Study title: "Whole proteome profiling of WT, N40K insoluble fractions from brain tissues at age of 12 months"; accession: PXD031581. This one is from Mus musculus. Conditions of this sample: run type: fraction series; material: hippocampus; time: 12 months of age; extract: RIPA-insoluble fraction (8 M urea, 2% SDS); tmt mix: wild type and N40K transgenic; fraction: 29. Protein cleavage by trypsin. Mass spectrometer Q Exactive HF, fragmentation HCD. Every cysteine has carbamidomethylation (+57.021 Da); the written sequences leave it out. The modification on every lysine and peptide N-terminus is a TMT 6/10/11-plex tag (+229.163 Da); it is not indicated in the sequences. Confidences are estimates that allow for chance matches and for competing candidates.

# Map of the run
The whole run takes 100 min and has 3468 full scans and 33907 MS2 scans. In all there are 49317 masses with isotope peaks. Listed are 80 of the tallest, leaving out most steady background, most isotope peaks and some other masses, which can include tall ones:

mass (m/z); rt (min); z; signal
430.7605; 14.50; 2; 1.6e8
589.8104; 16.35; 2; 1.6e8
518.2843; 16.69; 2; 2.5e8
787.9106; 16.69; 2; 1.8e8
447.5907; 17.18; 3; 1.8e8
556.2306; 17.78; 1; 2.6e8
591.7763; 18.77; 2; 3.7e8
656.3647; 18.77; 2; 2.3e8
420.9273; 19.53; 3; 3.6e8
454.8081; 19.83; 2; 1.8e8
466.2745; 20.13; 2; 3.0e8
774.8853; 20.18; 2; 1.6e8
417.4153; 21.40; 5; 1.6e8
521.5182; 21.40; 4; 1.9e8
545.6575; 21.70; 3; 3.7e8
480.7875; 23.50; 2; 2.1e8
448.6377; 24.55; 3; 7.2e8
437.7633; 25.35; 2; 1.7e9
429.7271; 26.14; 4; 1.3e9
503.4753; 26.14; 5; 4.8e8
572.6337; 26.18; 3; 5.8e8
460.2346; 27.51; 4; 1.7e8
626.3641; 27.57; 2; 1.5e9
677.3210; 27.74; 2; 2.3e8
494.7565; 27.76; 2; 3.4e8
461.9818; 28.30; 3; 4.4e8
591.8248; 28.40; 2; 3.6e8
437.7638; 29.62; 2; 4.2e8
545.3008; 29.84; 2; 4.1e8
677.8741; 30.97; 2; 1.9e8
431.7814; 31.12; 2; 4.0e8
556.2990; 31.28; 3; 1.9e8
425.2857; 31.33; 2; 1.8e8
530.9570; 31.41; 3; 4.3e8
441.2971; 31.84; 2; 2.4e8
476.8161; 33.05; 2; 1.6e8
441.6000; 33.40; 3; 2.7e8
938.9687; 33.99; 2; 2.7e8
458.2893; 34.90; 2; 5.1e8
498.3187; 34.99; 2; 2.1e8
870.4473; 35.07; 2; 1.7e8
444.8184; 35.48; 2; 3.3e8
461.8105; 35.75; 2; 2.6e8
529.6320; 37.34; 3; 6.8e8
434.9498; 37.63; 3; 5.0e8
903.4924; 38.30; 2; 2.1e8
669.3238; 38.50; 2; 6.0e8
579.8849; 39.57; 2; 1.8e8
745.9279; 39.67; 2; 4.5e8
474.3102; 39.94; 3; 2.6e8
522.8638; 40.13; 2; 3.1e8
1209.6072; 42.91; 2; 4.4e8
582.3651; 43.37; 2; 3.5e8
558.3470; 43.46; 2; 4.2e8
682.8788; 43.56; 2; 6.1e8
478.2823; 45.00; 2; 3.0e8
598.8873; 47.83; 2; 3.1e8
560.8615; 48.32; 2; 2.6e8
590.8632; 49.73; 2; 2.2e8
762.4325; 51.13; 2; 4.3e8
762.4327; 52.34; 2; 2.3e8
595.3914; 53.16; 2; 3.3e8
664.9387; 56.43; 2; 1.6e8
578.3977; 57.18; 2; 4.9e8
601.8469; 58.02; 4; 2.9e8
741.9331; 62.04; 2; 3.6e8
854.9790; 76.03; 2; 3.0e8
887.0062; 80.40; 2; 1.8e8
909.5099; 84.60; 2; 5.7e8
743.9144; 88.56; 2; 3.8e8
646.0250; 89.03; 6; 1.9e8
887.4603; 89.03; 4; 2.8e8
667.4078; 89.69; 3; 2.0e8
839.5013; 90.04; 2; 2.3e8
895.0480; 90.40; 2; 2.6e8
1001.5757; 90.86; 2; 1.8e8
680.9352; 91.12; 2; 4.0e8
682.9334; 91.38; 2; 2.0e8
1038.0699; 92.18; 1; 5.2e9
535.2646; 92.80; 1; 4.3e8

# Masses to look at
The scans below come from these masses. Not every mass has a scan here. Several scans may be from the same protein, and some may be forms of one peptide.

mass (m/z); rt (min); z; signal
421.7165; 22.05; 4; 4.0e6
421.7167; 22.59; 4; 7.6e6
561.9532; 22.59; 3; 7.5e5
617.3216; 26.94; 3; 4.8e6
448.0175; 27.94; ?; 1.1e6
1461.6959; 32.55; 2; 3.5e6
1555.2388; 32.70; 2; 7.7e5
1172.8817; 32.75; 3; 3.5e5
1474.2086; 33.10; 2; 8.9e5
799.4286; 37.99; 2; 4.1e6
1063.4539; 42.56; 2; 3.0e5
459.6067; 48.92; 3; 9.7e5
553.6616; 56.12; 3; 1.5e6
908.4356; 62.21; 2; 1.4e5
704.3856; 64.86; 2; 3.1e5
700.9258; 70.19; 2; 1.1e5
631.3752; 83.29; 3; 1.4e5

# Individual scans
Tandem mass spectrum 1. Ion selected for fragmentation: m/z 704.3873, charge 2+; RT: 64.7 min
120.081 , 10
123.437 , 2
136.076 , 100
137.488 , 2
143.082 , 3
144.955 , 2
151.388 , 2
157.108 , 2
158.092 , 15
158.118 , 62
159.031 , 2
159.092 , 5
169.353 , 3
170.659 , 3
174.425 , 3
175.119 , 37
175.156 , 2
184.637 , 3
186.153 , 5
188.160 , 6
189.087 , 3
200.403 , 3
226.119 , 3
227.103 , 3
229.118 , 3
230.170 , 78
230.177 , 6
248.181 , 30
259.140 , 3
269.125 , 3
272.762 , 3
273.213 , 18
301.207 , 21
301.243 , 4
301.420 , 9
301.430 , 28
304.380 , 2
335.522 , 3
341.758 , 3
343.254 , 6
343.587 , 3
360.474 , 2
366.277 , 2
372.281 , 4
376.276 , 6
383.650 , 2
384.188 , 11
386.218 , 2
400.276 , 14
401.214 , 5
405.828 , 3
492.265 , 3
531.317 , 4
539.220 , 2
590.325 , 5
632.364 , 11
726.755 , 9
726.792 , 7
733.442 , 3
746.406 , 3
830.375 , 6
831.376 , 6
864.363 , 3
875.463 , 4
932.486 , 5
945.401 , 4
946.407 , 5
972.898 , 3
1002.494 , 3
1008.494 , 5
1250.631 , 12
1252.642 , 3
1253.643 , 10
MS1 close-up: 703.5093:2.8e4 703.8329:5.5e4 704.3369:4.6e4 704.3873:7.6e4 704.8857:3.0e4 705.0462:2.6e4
Best candidate: AVMTWGGLSTR
Posterior probability: 0.99
From: DBH-like monooxygenase protein 1 (Moxd1, Q9CXI3)
Peak identities: {"157.108": "y1-H2O", "158.092": "y1-NH3", "159.092": "immonium W", "175.119": "y1", "230.170": "tag ion", "259.140": "y2-NH3", "273.213": "a1", "301.207": "b1", "372.281": "a2", "400.276": "b2", "531.317": "b3", "590.325": "y6", "632.364": "b4", "875.463": "b6", "932.486": "b7", "1008.494": "y9"}

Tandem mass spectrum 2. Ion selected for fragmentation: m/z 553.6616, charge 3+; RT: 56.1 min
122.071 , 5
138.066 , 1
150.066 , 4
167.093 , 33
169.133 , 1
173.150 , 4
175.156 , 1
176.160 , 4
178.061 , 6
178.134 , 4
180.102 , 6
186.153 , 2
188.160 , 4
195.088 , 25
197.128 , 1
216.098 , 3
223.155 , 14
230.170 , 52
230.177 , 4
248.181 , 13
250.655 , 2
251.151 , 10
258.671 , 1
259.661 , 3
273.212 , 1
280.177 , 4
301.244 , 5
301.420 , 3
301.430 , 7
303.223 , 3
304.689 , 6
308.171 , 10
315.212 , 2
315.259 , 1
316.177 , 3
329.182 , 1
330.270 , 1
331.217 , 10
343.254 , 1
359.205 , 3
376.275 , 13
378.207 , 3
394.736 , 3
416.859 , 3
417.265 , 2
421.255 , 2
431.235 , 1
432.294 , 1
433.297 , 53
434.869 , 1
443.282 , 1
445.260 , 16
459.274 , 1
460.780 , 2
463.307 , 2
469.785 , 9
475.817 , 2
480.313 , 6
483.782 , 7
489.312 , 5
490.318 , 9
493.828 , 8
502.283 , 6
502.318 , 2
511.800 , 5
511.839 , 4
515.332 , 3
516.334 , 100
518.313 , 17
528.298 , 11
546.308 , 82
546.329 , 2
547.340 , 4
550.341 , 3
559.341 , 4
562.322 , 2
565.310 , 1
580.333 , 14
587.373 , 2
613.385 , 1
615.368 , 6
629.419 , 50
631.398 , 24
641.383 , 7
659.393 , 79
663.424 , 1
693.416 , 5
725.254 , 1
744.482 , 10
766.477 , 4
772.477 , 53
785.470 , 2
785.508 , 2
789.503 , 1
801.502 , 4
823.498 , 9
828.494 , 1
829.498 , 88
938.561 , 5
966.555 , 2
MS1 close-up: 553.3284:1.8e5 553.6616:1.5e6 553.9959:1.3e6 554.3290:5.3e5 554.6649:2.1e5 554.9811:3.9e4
Best candidate: TNTLLGHLM(ox)GK
Posterior probability: 0.99
From: Laminin subunit alpha-5 (Lama5, Q61001)
Peak identities: {"167.093": "int GH-CO", "195.088": "int GH", "216.098": "int NT", "223.155": "int HL-CO", "230.170": "tag ion", "251.151": "int HL", "303.223": "a1", "308.171": "int LGH", "329.182": "int NTL", "331.217": "b1", "376.275": "y1", "417.265": "a2", "421.255": "int LLGH", "433.297": "y2", "445.260": "b2", "483.782": "b7 2+", "516.334": "y3-CH4SO", "518.313": "a3", "528.298": "b3-H2O", "546.308": "b3", "562.322": "y3-H2O", "580.333": "y3", "629.419": "y4-CH4SO", "631.398": "a4", "641.383": "b4-H2O", "659.393": "b4", "693.416": "y4", "744.482": "a5", "766.477": "y5-CH4SO", "772.477": "b5", "801.502": "a6", "823.498": "y6-CH4SO", "829.498": "b6", "938.561": "a7", "966.555": "b7"}

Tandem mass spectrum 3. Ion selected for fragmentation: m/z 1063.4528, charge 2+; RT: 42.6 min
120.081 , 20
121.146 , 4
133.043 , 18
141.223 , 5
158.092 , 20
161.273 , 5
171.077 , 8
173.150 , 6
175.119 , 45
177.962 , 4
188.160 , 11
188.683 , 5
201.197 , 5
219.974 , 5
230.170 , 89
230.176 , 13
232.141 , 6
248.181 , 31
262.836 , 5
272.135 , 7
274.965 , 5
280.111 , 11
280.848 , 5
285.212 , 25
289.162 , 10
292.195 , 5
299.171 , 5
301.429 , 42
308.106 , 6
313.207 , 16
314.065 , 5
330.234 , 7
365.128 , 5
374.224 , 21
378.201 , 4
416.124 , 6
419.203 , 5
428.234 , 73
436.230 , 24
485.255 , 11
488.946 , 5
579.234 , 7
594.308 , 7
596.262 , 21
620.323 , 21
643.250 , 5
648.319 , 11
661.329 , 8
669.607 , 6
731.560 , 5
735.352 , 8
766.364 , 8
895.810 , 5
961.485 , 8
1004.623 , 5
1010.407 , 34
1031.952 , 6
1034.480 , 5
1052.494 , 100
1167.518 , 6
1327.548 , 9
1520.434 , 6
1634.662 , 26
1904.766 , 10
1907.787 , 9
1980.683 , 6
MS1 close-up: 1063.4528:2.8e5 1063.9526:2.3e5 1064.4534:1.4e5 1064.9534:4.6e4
Best candidate: M(ox)DGYSCDGTQGICFGGR
Posterior probability: 0.99
From: Disintegrin and metalloproteinase domain-containing protein 22 (Adam22, Q9R1V6)
Peak identities: {"120.081": "immonium F", "133.043": "immonium C(cam)", "158.092": "y1-NH3", "175.119": "y1", "230.170": "tag ion", "232.141": "y2", "272.135": "y3-NH3", "289.162": "y3", "299.171": "int QGI", "365.128": "int CFG", "419.203": "y4-NH3", "428.234": "b2-CH4SO", "436.230": "y4", "485.255": "b3-CH4SO", "579.234": "y5-NH3", "596.262": "y5", "648.319": "b4-CH4SO", "735.352": "b5-CH4SO", "766.364": "y7", "1010.407": "b7-CH4SO", "1034.480": "y10-H2O", "1052.494": "y10", "1167.518": "y11", "1327.548": "y12", "1634.662": "y15"}

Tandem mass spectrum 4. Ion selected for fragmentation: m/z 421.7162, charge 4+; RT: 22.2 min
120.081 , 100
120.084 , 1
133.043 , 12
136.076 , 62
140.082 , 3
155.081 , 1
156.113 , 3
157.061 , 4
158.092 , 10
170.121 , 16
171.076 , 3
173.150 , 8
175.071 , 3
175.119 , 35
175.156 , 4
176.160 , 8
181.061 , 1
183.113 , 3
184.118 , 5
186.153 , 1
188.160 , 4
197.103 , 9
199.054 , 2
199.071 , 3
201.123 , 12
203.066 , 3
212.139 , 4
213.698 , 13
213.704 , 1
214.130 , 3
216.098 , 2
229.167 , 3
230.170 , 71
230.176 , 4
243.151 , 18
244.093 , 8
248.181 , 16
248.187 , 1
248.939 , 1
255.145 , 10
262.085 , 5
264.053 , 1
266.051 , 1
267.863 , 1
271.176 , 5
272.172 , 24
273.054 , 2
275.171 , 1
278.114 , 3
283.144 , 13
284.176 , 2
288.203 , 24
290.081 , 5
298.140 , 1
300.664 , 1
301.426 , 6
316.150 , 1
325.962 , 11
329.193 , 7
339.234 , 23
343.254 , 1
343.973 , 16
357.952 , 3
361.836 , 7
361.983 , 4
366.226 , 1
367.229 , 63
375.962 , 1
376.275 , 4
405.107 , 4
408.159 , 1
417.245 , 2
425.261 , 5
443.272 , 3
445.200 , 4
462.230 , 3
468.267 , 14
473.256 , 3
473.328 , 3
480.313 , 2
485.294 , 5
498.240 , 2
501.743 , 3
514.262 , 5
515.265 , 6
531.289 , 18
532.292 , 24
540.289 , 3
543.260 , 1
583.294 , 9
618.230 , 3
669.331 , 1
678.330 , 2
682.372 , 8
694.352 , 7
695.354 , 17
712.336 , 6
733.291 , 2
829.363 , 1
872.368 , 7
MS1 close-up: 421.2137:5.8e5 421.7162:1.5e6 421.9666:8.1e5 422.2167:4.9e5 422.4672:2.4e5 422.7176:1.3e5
Best candidate: HISDICEN(deam)GRPR
Posterior probability: 0.98
From: Disintegrin and metalloproteinase domain-containing protein 22 (Adam22, Q9R1V6)
Peak identities: {"133.043": "immonium C(cam)", "158.092": "y1-NH3", "175.119": "y1", "184.118": "b1 2+", "230.170": "tag ion", "243.151": "y4 2+", "255.145": "y2-NH3", "272.172": "y2", "275.171": "b3-H2O 2+", "284.176": "b3 2+", "298.140": "int ISD-H2O", "300.664": "y5 2+", "316.150": "int ISD", "339.234": "a1", "367.229": "b1", "405.107": "int CEN(deam)", "445.200": "y7 2+", "468.267": "y4-NH3", "480.313": "b2", "485.294": "y4", "501.743": "y8 2+", "583.294": "y5-NH3", "682.372": "b4", "712.336": "y6-NH3", "872.368": "y7-NH3"}

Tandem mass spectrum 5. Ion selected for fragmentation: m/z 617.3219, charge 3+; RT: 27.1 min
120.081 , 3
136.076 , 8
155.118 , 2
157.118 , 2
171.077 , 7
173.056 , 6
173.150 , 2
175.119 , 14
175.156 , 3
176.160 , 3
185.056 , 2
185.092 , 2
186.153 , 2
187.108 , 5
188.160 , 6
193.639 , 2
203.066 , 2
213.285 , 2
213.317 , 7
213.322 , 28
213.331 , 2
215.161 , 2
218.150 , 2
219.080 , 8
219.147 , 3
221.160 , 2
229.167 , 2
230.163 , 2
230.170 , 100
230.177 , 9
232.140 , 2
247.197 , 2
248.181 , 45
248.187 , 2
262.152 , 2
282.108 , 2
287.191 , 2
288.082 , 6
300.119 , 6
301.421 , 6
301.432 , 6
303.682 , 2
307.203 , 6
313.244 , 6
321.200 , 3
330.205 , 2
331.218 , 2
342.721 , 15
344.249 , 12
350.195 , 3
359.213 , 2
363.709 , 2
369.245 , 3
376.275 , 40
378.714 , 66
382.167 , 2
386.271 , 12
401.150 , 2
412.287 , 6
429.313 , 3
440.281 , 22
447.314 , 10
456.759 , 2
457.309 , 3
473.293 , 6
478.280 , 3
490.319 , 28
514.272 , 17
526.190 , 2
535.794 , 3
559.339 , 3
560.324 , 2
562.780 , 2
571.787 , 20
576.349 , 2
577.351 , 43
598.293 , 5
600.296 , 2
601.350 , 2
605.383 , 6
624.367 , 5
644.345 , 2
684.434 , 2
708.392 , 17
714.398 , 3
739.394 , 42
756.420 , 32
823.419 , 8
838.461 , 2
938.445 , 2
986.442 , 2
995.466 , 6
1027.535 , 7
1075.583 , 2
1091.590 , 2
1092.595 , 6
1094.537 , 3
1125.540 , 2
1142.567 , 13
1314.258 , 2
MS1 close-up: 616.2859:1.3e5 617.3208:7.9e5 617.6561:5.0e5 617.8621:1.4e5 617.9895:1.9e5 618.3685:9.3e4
Best candidate: RAPSDVGDDMSNK
Posterior probability: 0.99
From: Syndecan-4 (Sdc4, O35988)
Peak identities: {"173.056": "int GD", "185.056": "int SD-H2O", "185.092": "int PS", "193.639": "b1 2+", "203.066": "int SD", "219.080": "int MS", "230.170": "tag ion", "282.108": "int PSD-H2O", "288.082": "int GDD", "300.119": "int PSD", "321.200": "b4 2+", "376.275": "y1", "378.714": "b5 2+", "386.271": "b1", "429.313": "a2", "440.281": "b2-NH3", "456.759": "b7 2+", "457.309": "b2", "473.293": "y2-NH3", "490.319": "y2", "514.272": "b8 2+", "559.339": "y3-H2O", "560.324": "y3-NH3", "562.780": "b9-H2O 2+", "571.787": "b9 2+", "577.351": "y3", "624.367": "b4-NH3", "708.392": "y4", "739.394": "b5-NH3", "756.420": "b5", "823.419": "y5", "838.461": "b6-NH3", "938.445": "y6", "995.466": "y7", "1027.535": "b8", "1094.537": "y8", "1125.540": "b9-NH3", "1142.567": "b9"}

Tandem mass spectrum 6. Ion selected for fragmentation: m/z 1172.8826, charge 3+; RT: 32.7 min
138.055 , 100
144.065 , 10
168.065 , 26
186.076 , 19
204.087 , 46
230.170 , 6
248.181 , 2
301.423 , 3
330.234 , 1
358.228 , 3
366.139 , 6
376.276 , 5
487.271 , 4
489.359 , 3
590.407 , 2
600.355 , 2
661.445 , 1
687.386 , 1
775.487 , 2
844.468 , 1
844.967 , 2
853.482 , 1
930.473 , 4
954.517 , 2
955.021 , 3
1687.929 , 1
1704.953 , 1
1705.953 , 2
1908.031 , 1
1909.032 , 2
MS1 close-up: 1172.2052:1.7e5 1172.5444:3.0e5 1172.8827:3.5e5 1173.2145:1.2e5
Best candidate: QELSQDNATLK with an N-glycan of about 1810 Da, composition not settled, taking the precursor as the M+2 isotope peak
Posterior probability: 0.90
From: Laminin subunit alpha-5 (Lama5, Q61001)
Peak identities: {"138.055": "HexNAc fragment", "144.065": "HexNAc fragment", "168.065": "HexNAc-2H2O", "186.076": "HexNAc-H2O", "204.087": "HexNAc", "230.170": "tag ion", "330.234": "a1", "358.228": "b1", "366.139": "HexHexNAc", "376.276": "y1", "487.271": "b2", "489.359": "y2", "590.407": "y3", "600.355": "b3", "661.445": "y4", "687.386": "b4", "775.487": "y5", "930.473": "b6", "954.517": "Y1 2+", "955.021": "Y1 2+ isotope", "1704.953": "Y0", "1705.953": "Y0 isotope", "1908.031": "Y1", "1909.032": "Y1 isotope"}

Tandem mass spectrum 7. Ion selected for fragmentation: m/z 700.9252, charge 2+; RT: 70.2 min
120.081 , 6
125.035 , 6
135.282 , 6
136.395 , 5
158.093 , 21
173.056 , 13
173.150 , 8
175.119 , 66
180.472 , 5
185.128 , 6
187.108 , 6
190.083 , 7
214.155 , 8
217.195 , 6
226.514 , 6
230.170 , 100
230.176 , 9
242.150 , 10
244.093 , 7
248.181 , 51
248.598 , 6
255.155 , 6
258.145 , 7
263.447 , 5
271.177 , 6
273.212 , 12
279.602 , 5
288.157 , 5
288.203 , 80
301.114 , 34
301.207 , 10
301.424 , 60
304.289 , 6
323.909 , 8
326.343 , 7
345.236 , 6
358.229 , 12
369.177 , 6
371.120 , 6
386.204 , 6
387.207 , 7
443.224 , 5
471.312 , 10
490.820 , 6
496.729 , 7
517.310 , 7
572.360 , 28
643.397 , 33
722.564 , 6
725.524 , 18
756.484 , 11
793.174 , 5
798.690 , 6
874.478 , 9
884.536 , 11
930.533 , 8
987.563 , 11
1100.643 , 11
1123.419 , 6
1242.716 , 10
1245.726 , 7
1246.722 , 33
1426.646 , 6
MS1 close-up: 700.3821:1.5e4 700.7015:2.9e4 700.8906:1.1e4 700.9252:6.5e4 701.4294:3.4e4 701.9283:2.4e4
Best candidate: AGLTALQLAASR
Posterior probability: 0.99
From: Ankyrin repeat domain-containing protein 63 (Ankrd63, A2ARS0)
Peak identities: {"158.093": "y1-NH3", "175.119": "y1", "230.170": "tag ion", "273.212": "a1", "301.207": "b1", "358.229": "b2", "471.312": "b3", "517.310": "y5", "572.360": "b4", "643.397": "b5", "756.484": "b6", "884.536": "b7", "930.533": "y9", "1100.643": "y11"}

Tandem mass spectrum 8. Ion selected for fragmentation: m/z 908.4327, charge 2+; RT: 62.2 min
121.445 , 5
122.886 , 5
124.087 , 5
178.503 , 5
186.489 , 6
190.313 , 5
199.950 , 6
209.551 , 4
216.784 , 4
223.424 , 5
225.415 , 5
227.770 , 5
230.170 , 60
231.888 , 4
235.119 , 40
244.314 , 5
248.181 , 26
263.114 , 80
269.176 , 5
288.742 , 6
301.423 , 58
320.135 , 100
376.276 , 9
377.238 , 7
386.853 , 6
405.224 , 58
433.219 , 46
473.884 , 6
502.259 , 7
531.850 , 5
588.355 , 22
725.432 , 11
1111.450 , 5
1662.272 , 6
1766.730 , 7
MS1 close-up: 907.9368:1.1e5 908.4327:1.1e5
Best candidate: no reliable match

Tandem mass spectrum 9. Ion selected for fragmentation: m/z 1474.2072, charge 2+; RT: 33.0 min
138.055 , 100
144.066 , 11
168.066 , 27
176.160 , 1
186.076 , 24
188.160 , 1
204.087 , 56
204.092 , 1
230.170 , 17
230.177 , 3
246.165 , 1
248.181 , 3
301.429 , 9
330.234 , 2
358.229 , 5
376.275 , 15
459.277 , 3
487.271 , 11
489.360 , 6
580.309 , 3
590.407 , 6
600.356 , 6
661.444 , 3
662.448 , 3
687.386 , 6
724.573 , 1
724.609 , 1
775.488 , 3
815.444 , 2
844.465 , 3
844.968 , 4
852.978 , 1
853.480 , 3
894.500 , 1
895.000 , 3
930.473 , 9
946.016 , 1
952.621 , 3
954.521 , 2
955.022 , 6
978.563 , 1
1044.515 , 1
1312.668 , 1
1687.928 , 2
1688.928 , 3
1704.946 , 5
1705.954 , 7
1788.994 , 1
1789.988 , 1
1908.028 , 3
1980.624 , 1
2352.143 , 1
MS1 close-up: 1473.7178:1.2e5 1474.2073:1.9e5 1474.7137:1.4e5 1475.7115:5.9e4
Best candidate: QELSQDNATLK plus an N-glycan near 1241 Da; its composition is open, taking the precursor as the M+1 isotope peak
Posterior probability: 0.90
From: Laminin subunit alpha-5 (Lama5, Q61001)
Peak identities: {"138.055": "HexNAc fragment", "144.066": "HexNAc fragment", "168.066": "HexNAc-2H2O", "186.076": "HexNAc-H2O", "204.087": "HexNAc", "230.170": "tag ion", "330.234": "a1", "358.229": "b1", "376.275": "y1", "459.277": "a2", "487.271": "b2", "489.360": "y2", "590.407": "y3", "600.356": "b3", "661.444": "y4", "687.386": "b4", "775.488": "y5", "815.444": "b5", "852.978": "Y0 2+", "930.473": "b6", "954.521": "Y1 2+", "1044.515": "b7", "1312.668": "b10-NH3", "1704.946": "Y0", "1705.954": "Y0 isotope", "1908.028": "Y1"}

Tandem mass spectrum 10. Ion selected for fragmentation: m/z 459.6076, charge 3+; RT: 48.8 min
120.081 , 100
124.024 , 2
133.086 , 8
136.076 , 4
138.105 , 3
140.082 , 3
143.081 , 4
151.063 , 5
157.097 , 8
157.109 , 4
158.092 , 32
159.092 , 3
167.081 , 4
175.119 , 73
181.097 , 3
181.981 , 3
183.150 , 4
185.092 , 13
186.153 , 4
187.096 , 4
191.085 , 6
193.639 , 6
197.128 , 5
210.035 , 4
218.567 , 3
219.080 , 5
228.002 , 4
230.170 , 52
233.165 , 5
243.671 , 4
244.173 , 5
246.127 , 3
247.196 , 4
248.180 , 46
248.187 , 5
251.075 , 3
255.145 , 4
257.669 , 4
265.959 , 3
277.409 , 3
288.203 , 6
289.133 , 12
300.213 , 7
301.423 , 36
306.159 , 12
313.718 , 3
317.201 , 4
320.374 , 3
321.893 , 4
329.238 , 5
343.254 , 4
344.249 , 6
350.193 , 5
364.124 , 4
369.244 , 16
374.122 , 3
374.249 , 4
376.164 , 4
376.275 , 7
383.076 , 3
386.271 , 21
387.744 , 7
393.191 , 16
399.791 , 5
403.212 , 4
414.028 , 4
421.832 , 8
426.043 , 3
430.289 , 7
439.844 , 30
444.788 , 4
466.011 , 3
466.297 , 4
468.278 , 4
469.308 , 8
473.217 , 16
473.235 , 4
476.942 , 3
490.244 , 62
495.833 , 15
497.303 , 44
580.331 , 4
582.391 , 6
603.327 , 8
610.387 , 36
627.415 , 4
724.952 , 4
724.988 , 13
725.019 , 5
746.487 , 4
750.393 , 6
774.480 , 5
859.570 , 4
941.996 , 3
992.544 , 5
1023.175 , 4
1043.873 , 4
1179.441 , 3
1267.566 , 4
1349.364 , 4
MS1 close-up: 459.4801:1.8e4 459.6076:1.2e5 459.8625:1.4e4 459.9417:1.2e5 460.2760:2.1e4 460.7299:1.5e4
Best candidate: RQLFLPSMR
Posterior probability: 0.99
From: Guanine nucleotide exchange factor MSS4 (Rabif, Q91X96)
Peak identities: {"120.081": "immonium F", "157.097": "int PS-CO", "157.109": "y1-H2O", "158.092": "y1-NH3", "167.081": "int PS-H2O", "175.119": "y1", "185.092": "int PS", "191.085": "int SM-CO", "193.639": "b1 2+", "219.080": "int SM", "230.170": "tag ion", "257.669": "b2 2+", "289.133": "y2-NH3", "306.159": "y2", "376.164": "y3-NH3", "386.271": "b1", "387.744": "b4 2+", "393.191": "y3", "473.217": "y4-NH3", "490.244": "y4", "497.303": "b2-NH3", "603.327": "y5", "610.387": "b3-NH3", "627.415": "b3", "746.487": "a4", "750.393": "y6", "774.480": "b4"}

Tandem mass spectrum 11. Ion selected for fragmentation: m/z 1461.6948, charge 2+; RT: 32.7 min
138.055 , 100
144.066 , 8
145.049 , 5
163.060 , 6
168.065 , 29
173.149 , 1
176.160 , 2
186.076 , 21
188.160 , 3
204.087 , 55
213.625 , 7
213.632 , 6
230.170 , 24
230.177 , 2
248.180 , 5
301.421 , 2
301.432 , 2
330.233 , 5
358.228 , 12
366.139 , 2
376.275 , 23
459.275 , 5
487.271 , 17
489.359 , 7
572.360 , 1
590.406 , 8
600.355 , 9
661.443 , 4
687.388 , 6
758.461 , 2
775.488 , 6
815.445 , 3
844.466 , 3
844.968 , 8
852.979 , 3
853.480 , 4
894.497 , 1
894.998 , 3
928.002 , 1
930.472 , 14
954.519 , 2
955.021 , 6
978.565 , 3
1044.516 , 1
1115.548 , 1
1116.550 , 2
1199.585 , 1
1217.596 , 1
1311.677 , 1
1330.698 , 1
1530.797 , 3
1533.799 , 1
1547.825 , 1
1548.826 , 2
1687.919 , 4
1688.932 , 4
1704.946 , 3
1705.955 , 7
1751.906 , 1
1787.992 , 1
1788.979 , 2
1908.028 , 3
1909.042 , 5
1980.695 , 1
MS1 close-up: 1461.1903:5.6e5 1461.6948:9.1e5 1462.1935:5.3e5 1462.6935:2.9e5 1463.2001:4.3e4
Best candidate: QELSQDN(HexNAc2Hex5)ATLK picked at isotope +1
Posterior probability: 0.90
From: Laminin subunit alpha-5 (Lama5, Q61001)
Peak identities: {"138.055": "HexNAc fragment", "144.066": "HexNAc fragment", "168.065": "HexNAc-2H2O", "186.076": "HexNAc-H2O", "204.087": "HexNAc", "230.170": "tag ion", "330.233": "a1", "358.228": "b1", "366.139": "HexHexNAc", "376.275": "y1", "459.275": "a2", "487.271": "b2", "489.359": "y2", "572.360": "a3", "590.406": "y3", "600.355": "b3", "661.443": "y4", "687.388": "b4", "758.461": "y5-NH3", "775.488": "y5", "815.445": "b5", "852.979": "Y0 2+", "853.480": "Y0 2+ isotope", "930.472": "b6", "954.519": "Y1 2+", "955.021": "Y1 2+ isotope", "1044.516": "b7", "1115.548": "b8", "1116.550": "b8 isotope", "1311.677": "b10-H2O", "1330.698": "y10-NH3", "1704.946": "Y0", "1705.955": "Y0 isotope", "1908.028": "Y1", "1909.042": "Y1 isotope"}

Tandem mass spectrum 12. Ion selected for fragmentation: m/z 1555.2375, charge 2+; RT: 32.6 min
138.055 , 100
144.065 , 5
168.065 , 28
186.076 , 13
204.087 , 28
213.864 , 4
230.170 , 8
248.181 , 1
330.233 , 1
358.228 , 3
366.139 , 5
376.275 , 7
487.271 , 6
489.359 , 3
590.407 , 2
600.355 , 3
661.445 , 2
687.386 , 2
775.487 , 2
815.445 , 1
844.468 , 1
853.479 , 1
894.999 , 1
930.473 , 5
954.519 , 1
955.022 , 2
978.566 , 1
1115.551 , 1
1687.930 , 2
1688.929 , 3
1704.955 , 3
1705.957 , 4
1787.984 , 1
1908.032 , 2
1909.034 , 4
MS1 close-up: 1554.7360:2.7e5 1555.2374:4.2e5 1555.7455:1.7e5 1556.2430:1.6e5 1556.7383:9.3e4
Best candidate: QELSQDNATLK plus an N-glycan near 1404 Da; its composition is open, taking the precursor as the M+1 isotope peak
Posterior probability: 0.90
From: Laminin subunit alpha-5 (Lama5, Q61001)
Peak identities: {"138.055": "HexNAc fragment", "144.065": "HexNAc fragment", "168.065": "HexNAc-2H2O", "186.076": "HexNAc-H2O", "204.087": "HexNAc", "230.170": "tag ion", "330.233": "a1", "358.228": "b1", "366.139": "HexHexNAc", "376.275": "y1", "487.271": "b2", "489.359": "y2", "590.407": "y3", "600.355": "b3", "661.445": "y4", "687.386": "b4", "775.487": "y5", "815.445": "b5", "930.473": "b6", "954.519": "Y1 2+", "955.022": "Y1 2+ isotope", "1115.551": "b8", "1704.955": "Y0", "1705.957": "Y0 isotope", "1908.032": "Y1", "1909.034": "Y1 isotope"}

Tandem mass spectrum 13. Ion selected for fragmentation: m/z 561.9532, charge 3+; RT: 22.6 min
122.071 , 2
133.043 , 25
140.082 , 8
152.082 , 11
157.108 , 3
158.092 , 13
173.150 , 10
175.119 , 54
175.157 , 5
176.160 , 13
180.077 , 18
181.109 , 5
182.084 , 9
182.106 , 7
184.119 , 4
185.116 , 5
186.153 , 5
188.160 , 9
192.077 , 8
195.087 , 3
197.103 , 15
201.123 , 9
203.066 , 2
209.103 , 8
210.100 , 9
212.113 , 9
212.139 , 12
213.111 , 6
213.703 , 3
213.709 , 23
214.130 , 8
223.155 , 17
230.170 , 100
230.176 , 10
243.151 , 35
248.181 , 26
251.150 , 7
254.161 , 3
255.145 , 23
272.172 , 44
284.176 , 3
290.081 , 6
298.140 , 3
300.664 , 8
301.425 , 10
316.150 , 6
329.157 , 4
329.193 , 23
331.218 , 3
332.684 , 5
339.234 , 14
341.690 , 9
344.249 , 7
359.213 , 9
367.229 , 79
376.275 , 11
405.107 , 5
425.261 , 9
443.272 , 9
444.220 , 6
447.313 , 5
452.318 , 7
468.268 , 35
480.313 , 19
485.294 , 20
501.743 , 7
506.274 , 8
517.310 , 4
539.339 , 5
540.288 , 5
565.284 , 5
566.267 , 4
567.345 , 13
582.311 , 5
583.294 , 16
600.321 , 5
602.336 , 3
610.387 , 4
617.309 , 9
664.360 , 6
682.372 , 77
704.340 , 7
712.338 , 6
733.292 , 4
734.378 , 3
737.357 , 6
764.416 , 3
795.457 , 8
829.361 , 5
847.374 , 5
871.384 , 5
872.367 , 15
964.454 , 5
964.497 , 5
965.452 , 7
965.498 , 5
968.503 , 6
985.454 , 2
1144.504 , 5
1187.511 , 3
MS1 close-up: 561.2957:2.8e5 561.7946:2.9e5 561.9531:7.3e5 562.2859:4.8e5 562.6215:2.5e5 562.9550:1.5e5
The same neutral mass as scan 4, in a different charge state and at about the same time. Shared peaks include scan 4's b3 2+, b4, y1, y2, y4, y4 2+, y5 2+ and y8 2+.
Best candidate: HISDICEN(deam)GRPR
Posterior probability: 0.99
From: Disintegrin and metalloproteinase domain-containing protein 22 (Adam22, Q9R1V6)
Peak identities: {"133.043": "immonium C(cam)", "157.108": "y1-H2O", "158.092": "y1-NH3", "175.119": "y1", "184.119": "b1 2+", "201.123": "int IS", "203.066": "int SD", "214.130": "int GR", "230.170": "tag ion", "243.151": "y4 2+", "254.161": "y2-H2O", "255.145": "y2-NH3", "272.172": "y2", "284.176": "b3 2+", "290.081": "int CE", "298.140": "int ISD-H2O", "300.664": "y5 2+", "316.150": "int ISD", "329.157": "int N(deam)GR", "332.684": "b4-H2O 2+", "339.234": "a1", "341.690": "b4 2+", "367.229": "b1", "405.107": "int CEN(deam)", "452.318": "a2", "468.268": "y4-NH3", "480.313": "b2", "485.294": "y4", "501.743": "y8 2+", "567.345": "b3", "583.294": "y5-NH3", "600.321": "y5", "664.360": "b4-H2O", "682.372": "b4", "712.338": "y6-NH3", "795.457": "b5", "871.384": "y7-H2O", "872.367": "y7-NH3", "985.454": "y8-NH3", "1187.511": "y10-NH3"}

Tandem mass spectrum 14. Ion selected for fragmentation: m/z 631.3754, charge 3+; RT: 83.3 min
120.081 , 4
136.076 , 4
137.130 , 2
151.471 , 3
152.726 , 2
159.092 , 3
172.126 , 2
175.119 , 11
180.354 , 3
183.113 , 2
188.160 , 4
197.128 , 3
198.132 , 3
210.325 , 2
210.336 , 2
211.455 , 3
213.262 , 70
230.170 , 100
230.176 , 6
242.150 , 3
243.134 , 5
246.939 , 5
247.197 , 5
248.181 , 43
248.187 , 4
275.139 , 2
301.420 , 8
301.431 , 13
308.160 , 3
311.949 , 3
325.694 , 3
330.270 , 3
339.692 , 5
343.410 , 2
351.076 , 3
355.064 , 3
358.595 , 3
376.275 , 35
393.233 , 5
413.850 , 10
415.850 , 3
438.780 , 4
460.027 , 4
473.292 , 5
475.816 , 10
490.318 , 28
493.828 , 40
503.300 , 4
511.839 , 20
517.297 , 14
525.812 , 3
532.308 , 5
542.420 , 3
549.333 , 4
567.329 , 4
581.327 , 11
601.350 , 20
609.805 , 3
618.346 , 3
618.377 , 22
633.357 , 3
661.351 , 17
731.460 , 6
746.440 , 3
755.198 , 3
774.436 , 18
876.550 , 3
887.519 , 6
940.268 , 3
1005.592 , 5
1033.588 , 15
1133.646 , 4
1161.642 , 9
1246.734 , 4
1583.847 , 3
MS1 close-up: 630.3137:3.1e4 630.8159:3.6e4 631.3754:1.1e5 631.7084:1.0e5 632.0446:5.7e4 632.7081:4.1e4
Best candidate: YRELIEQLQNK
Posterior probability: 0.90
Other possibilities: YREILEQLQNK - 0.10
From: Stress-induced-phosphoprotein 1 (Stip1, Q60864) (or a close relative)
Peak identities, taking the likeliest candidate: {"136.076": "immonium Y", "230.170": "tag ion", "339.692": "b3 2+", "376.275": "y1", "393.233": "b1", "473.292": "y2-NH3", "490.318": "y2", "517.297": "b6 2+", "532.308": "b2-NH3", "549.333": "b2", "581.327": "b7 2+", "601.350": "y3-NH3", "618.377": "y3", "661.351": "b3-NH3", "731.460": "y4", "774.436": "b4-NH3", "887.519": "b5-NH3", "1005.592": "a6", "1033.588": "b6", "1133.646": "a7", "1161.642": "b7"}

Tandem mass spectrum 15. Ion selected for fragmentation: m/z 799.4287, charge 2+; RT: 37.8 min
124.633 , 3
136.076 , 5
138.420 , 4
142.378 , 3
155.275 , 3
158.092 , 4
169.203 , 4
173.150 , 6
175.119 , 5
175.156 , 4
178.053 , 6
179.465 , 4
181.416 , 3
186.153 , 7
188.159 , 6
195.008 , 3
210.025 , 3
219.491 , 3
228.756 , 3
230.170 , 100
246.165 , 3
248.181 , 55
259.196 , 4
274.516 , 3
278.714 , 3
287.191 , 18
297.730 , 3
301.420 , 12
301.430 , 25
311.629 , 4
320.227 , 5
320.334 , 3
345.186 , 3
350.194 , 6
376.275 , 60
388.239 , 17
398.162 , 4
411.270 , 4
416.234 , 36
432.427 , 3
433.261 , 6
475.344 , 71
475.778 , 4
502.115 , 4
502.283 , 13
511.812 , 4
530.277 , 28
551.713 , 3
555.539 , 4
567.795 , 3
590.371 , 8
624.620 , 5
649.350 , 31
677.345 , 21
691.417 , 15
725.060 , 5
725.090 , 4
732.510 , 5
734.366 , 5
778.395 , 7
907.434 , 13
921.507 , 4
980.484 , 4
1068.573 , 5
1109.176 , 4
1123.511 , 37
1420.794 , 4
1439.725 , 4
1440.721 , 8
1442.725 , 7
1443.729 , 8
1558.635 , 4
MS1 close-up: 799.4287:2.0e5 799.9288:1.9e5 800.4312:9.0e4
Best candidate: GENFTETDVK
Posterior probability: 0.99
From: Major prion protein (Prnp, P04925)
Peak identities: {"230.170": "tag ion", "259.196": "a1", "287.191": "b1", "376.275": "y1", "388.239": "a2", "416.234": "b2", "475.344": "y2", "502.283": "a3", "530.277": "b3", "590.371": "y3", "649.350": "a4", "677.345": "b4", "691.417": "y4", "778.395": "b5", "907.434": "b6", "921.507": "y6", "1068.573": "y7", "1123.511": "b8"}

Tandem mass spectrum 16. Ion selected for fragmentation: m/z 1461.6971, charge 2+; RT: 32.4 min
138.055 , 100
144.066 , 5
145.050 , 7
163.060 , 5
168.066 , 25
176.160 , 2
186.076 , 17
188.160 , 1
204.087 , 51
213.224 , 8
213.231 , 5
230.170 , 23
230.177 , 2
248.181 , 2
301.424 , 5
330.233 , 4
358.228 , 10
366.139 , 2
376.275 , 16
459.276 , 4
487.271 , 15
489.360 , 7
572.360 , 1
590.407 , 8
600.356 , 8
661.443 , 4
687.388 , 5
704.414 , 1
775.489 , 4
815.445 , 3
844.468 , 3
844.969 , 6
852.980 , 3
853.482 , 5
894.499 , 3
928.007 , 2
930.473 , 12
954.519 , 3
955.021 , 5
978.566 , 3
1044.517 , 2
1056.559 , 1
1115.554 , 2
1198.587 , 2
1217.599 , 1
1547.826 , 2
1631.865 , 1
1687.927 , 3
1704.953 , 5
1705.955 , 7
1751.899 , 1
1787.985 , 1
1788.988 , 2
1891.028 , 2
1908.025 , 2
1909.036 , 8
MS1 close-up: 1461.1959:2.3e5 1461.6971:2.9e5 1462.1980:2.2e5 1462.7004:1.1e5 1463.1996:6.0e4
Best candidate: QELSQDN(HexNAc2Hex5)ATLK picked at isotope +1
Posterior probability: 0.90
From: Laminin subunit alpha-5 (Lama5, Q61001)
Peak identities: {"138.055": "HexNAc fragment", "144.066": "HexNAc fragment", "168.066": "HexNAc-2H2O", "186.076": "HexNAc-H2O", "204.087": "HexNAc", "230.170": "tag ion", "330.233": "a1", "358.228": "b1", "366.139": "HexHexNAc", "376.275": "y1", "459.276": "a2", "487.271": "b2", "489.360": "y2", "572.360": "a3", "590.407": "y3", "600.356": "b3", "661.443": "y4", "687.388": "b4", "775.489": "y5", "815.445": "b5", "852.980": "Y0 2+", "853.482": "Y0 2+ isotope", "930.473": "b6", "954.519": "Y1 2+", "955.021": "Y1 2+ isotope", "1044.517": "b7", "1115.554": "b8", "1198.587": "b9-H2O", "1704.953": "Y0", "1705.955": "Y0 isotope", "1908.025": "Y1", "1909.036": "Y1 isotope"}

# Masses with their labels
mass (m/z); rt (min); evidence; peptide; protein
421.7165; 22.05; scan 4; HISDICEN(deam)GRPR; Adam22
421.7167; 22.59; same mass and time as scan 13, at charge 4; HISDICEN(deam)GRPR; Adam22
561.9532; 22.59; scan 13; HISDICEN(deam)GRPR; Adam22
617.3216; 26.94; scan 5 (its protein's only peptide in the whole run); RAPSDVGDDMSNK; Sdc4 (rests on one peptide)
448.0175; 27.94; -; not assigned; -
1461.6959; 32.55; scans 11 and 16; QELSQDN(HexNAc2Hex5)ATLK picked at isotope +1; Lama5
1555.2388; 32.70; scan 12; QELSQDNATLK with an N-glycan of about 1404 Da, composition not settled, taking the precursor as the M+1 isotope peak; Lama5
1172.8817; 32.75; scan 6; QELSQDNATLK carrying about 1810 Da of N-glycan of unsettled composition, taking the precursor as the M+2 isotope peak; Lama5
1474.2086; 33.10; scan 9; QELSQDNATLK plus an N-glycan near 1241 Da; its composition is open, taking the precursor as the M+1 isotope peak; Lama5
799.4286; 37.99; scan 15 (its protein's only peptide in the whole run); GENFTETDVK; Prnp (rests on one peptide)
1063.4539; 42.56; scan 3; M(ox)DGYSCDGTQGICFGGR; Adam22
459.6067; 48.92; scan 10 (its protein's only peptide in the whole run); RQLFLPSMR; Rabif (rests on one peptide)
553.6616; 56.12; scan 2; TNTLLGHLM(ox)GK; Lama5
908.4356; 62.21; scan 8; not assigned; -
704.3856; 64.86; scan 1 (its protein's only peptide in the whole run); AVMTWGGLSTR; Moxd1 (rests on one peptide)
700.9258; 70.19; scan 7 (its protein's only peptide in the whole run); AGLTALQLAASR; Ankrd63 (rests on one peptide)
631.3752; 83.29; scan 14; YRELIEQLQNK; Stip1 (or a close relative)

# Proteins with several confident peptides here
- Scans 2, 6, 9, 11, 12 and 16: 2 peptides of Laminin subunit alpha-5 (Lama5, Q61001). These scans cover residues 271-281 and 2419-2429 of its 3718 residues.
- Scans 3, 4 and 13: 2 peptides of Disintegrin and metalloproteinase domain-containing protein 22 (Adam22, Q9R1V6). These scans cover residues 528-544 and 818-829 of its 904 residues.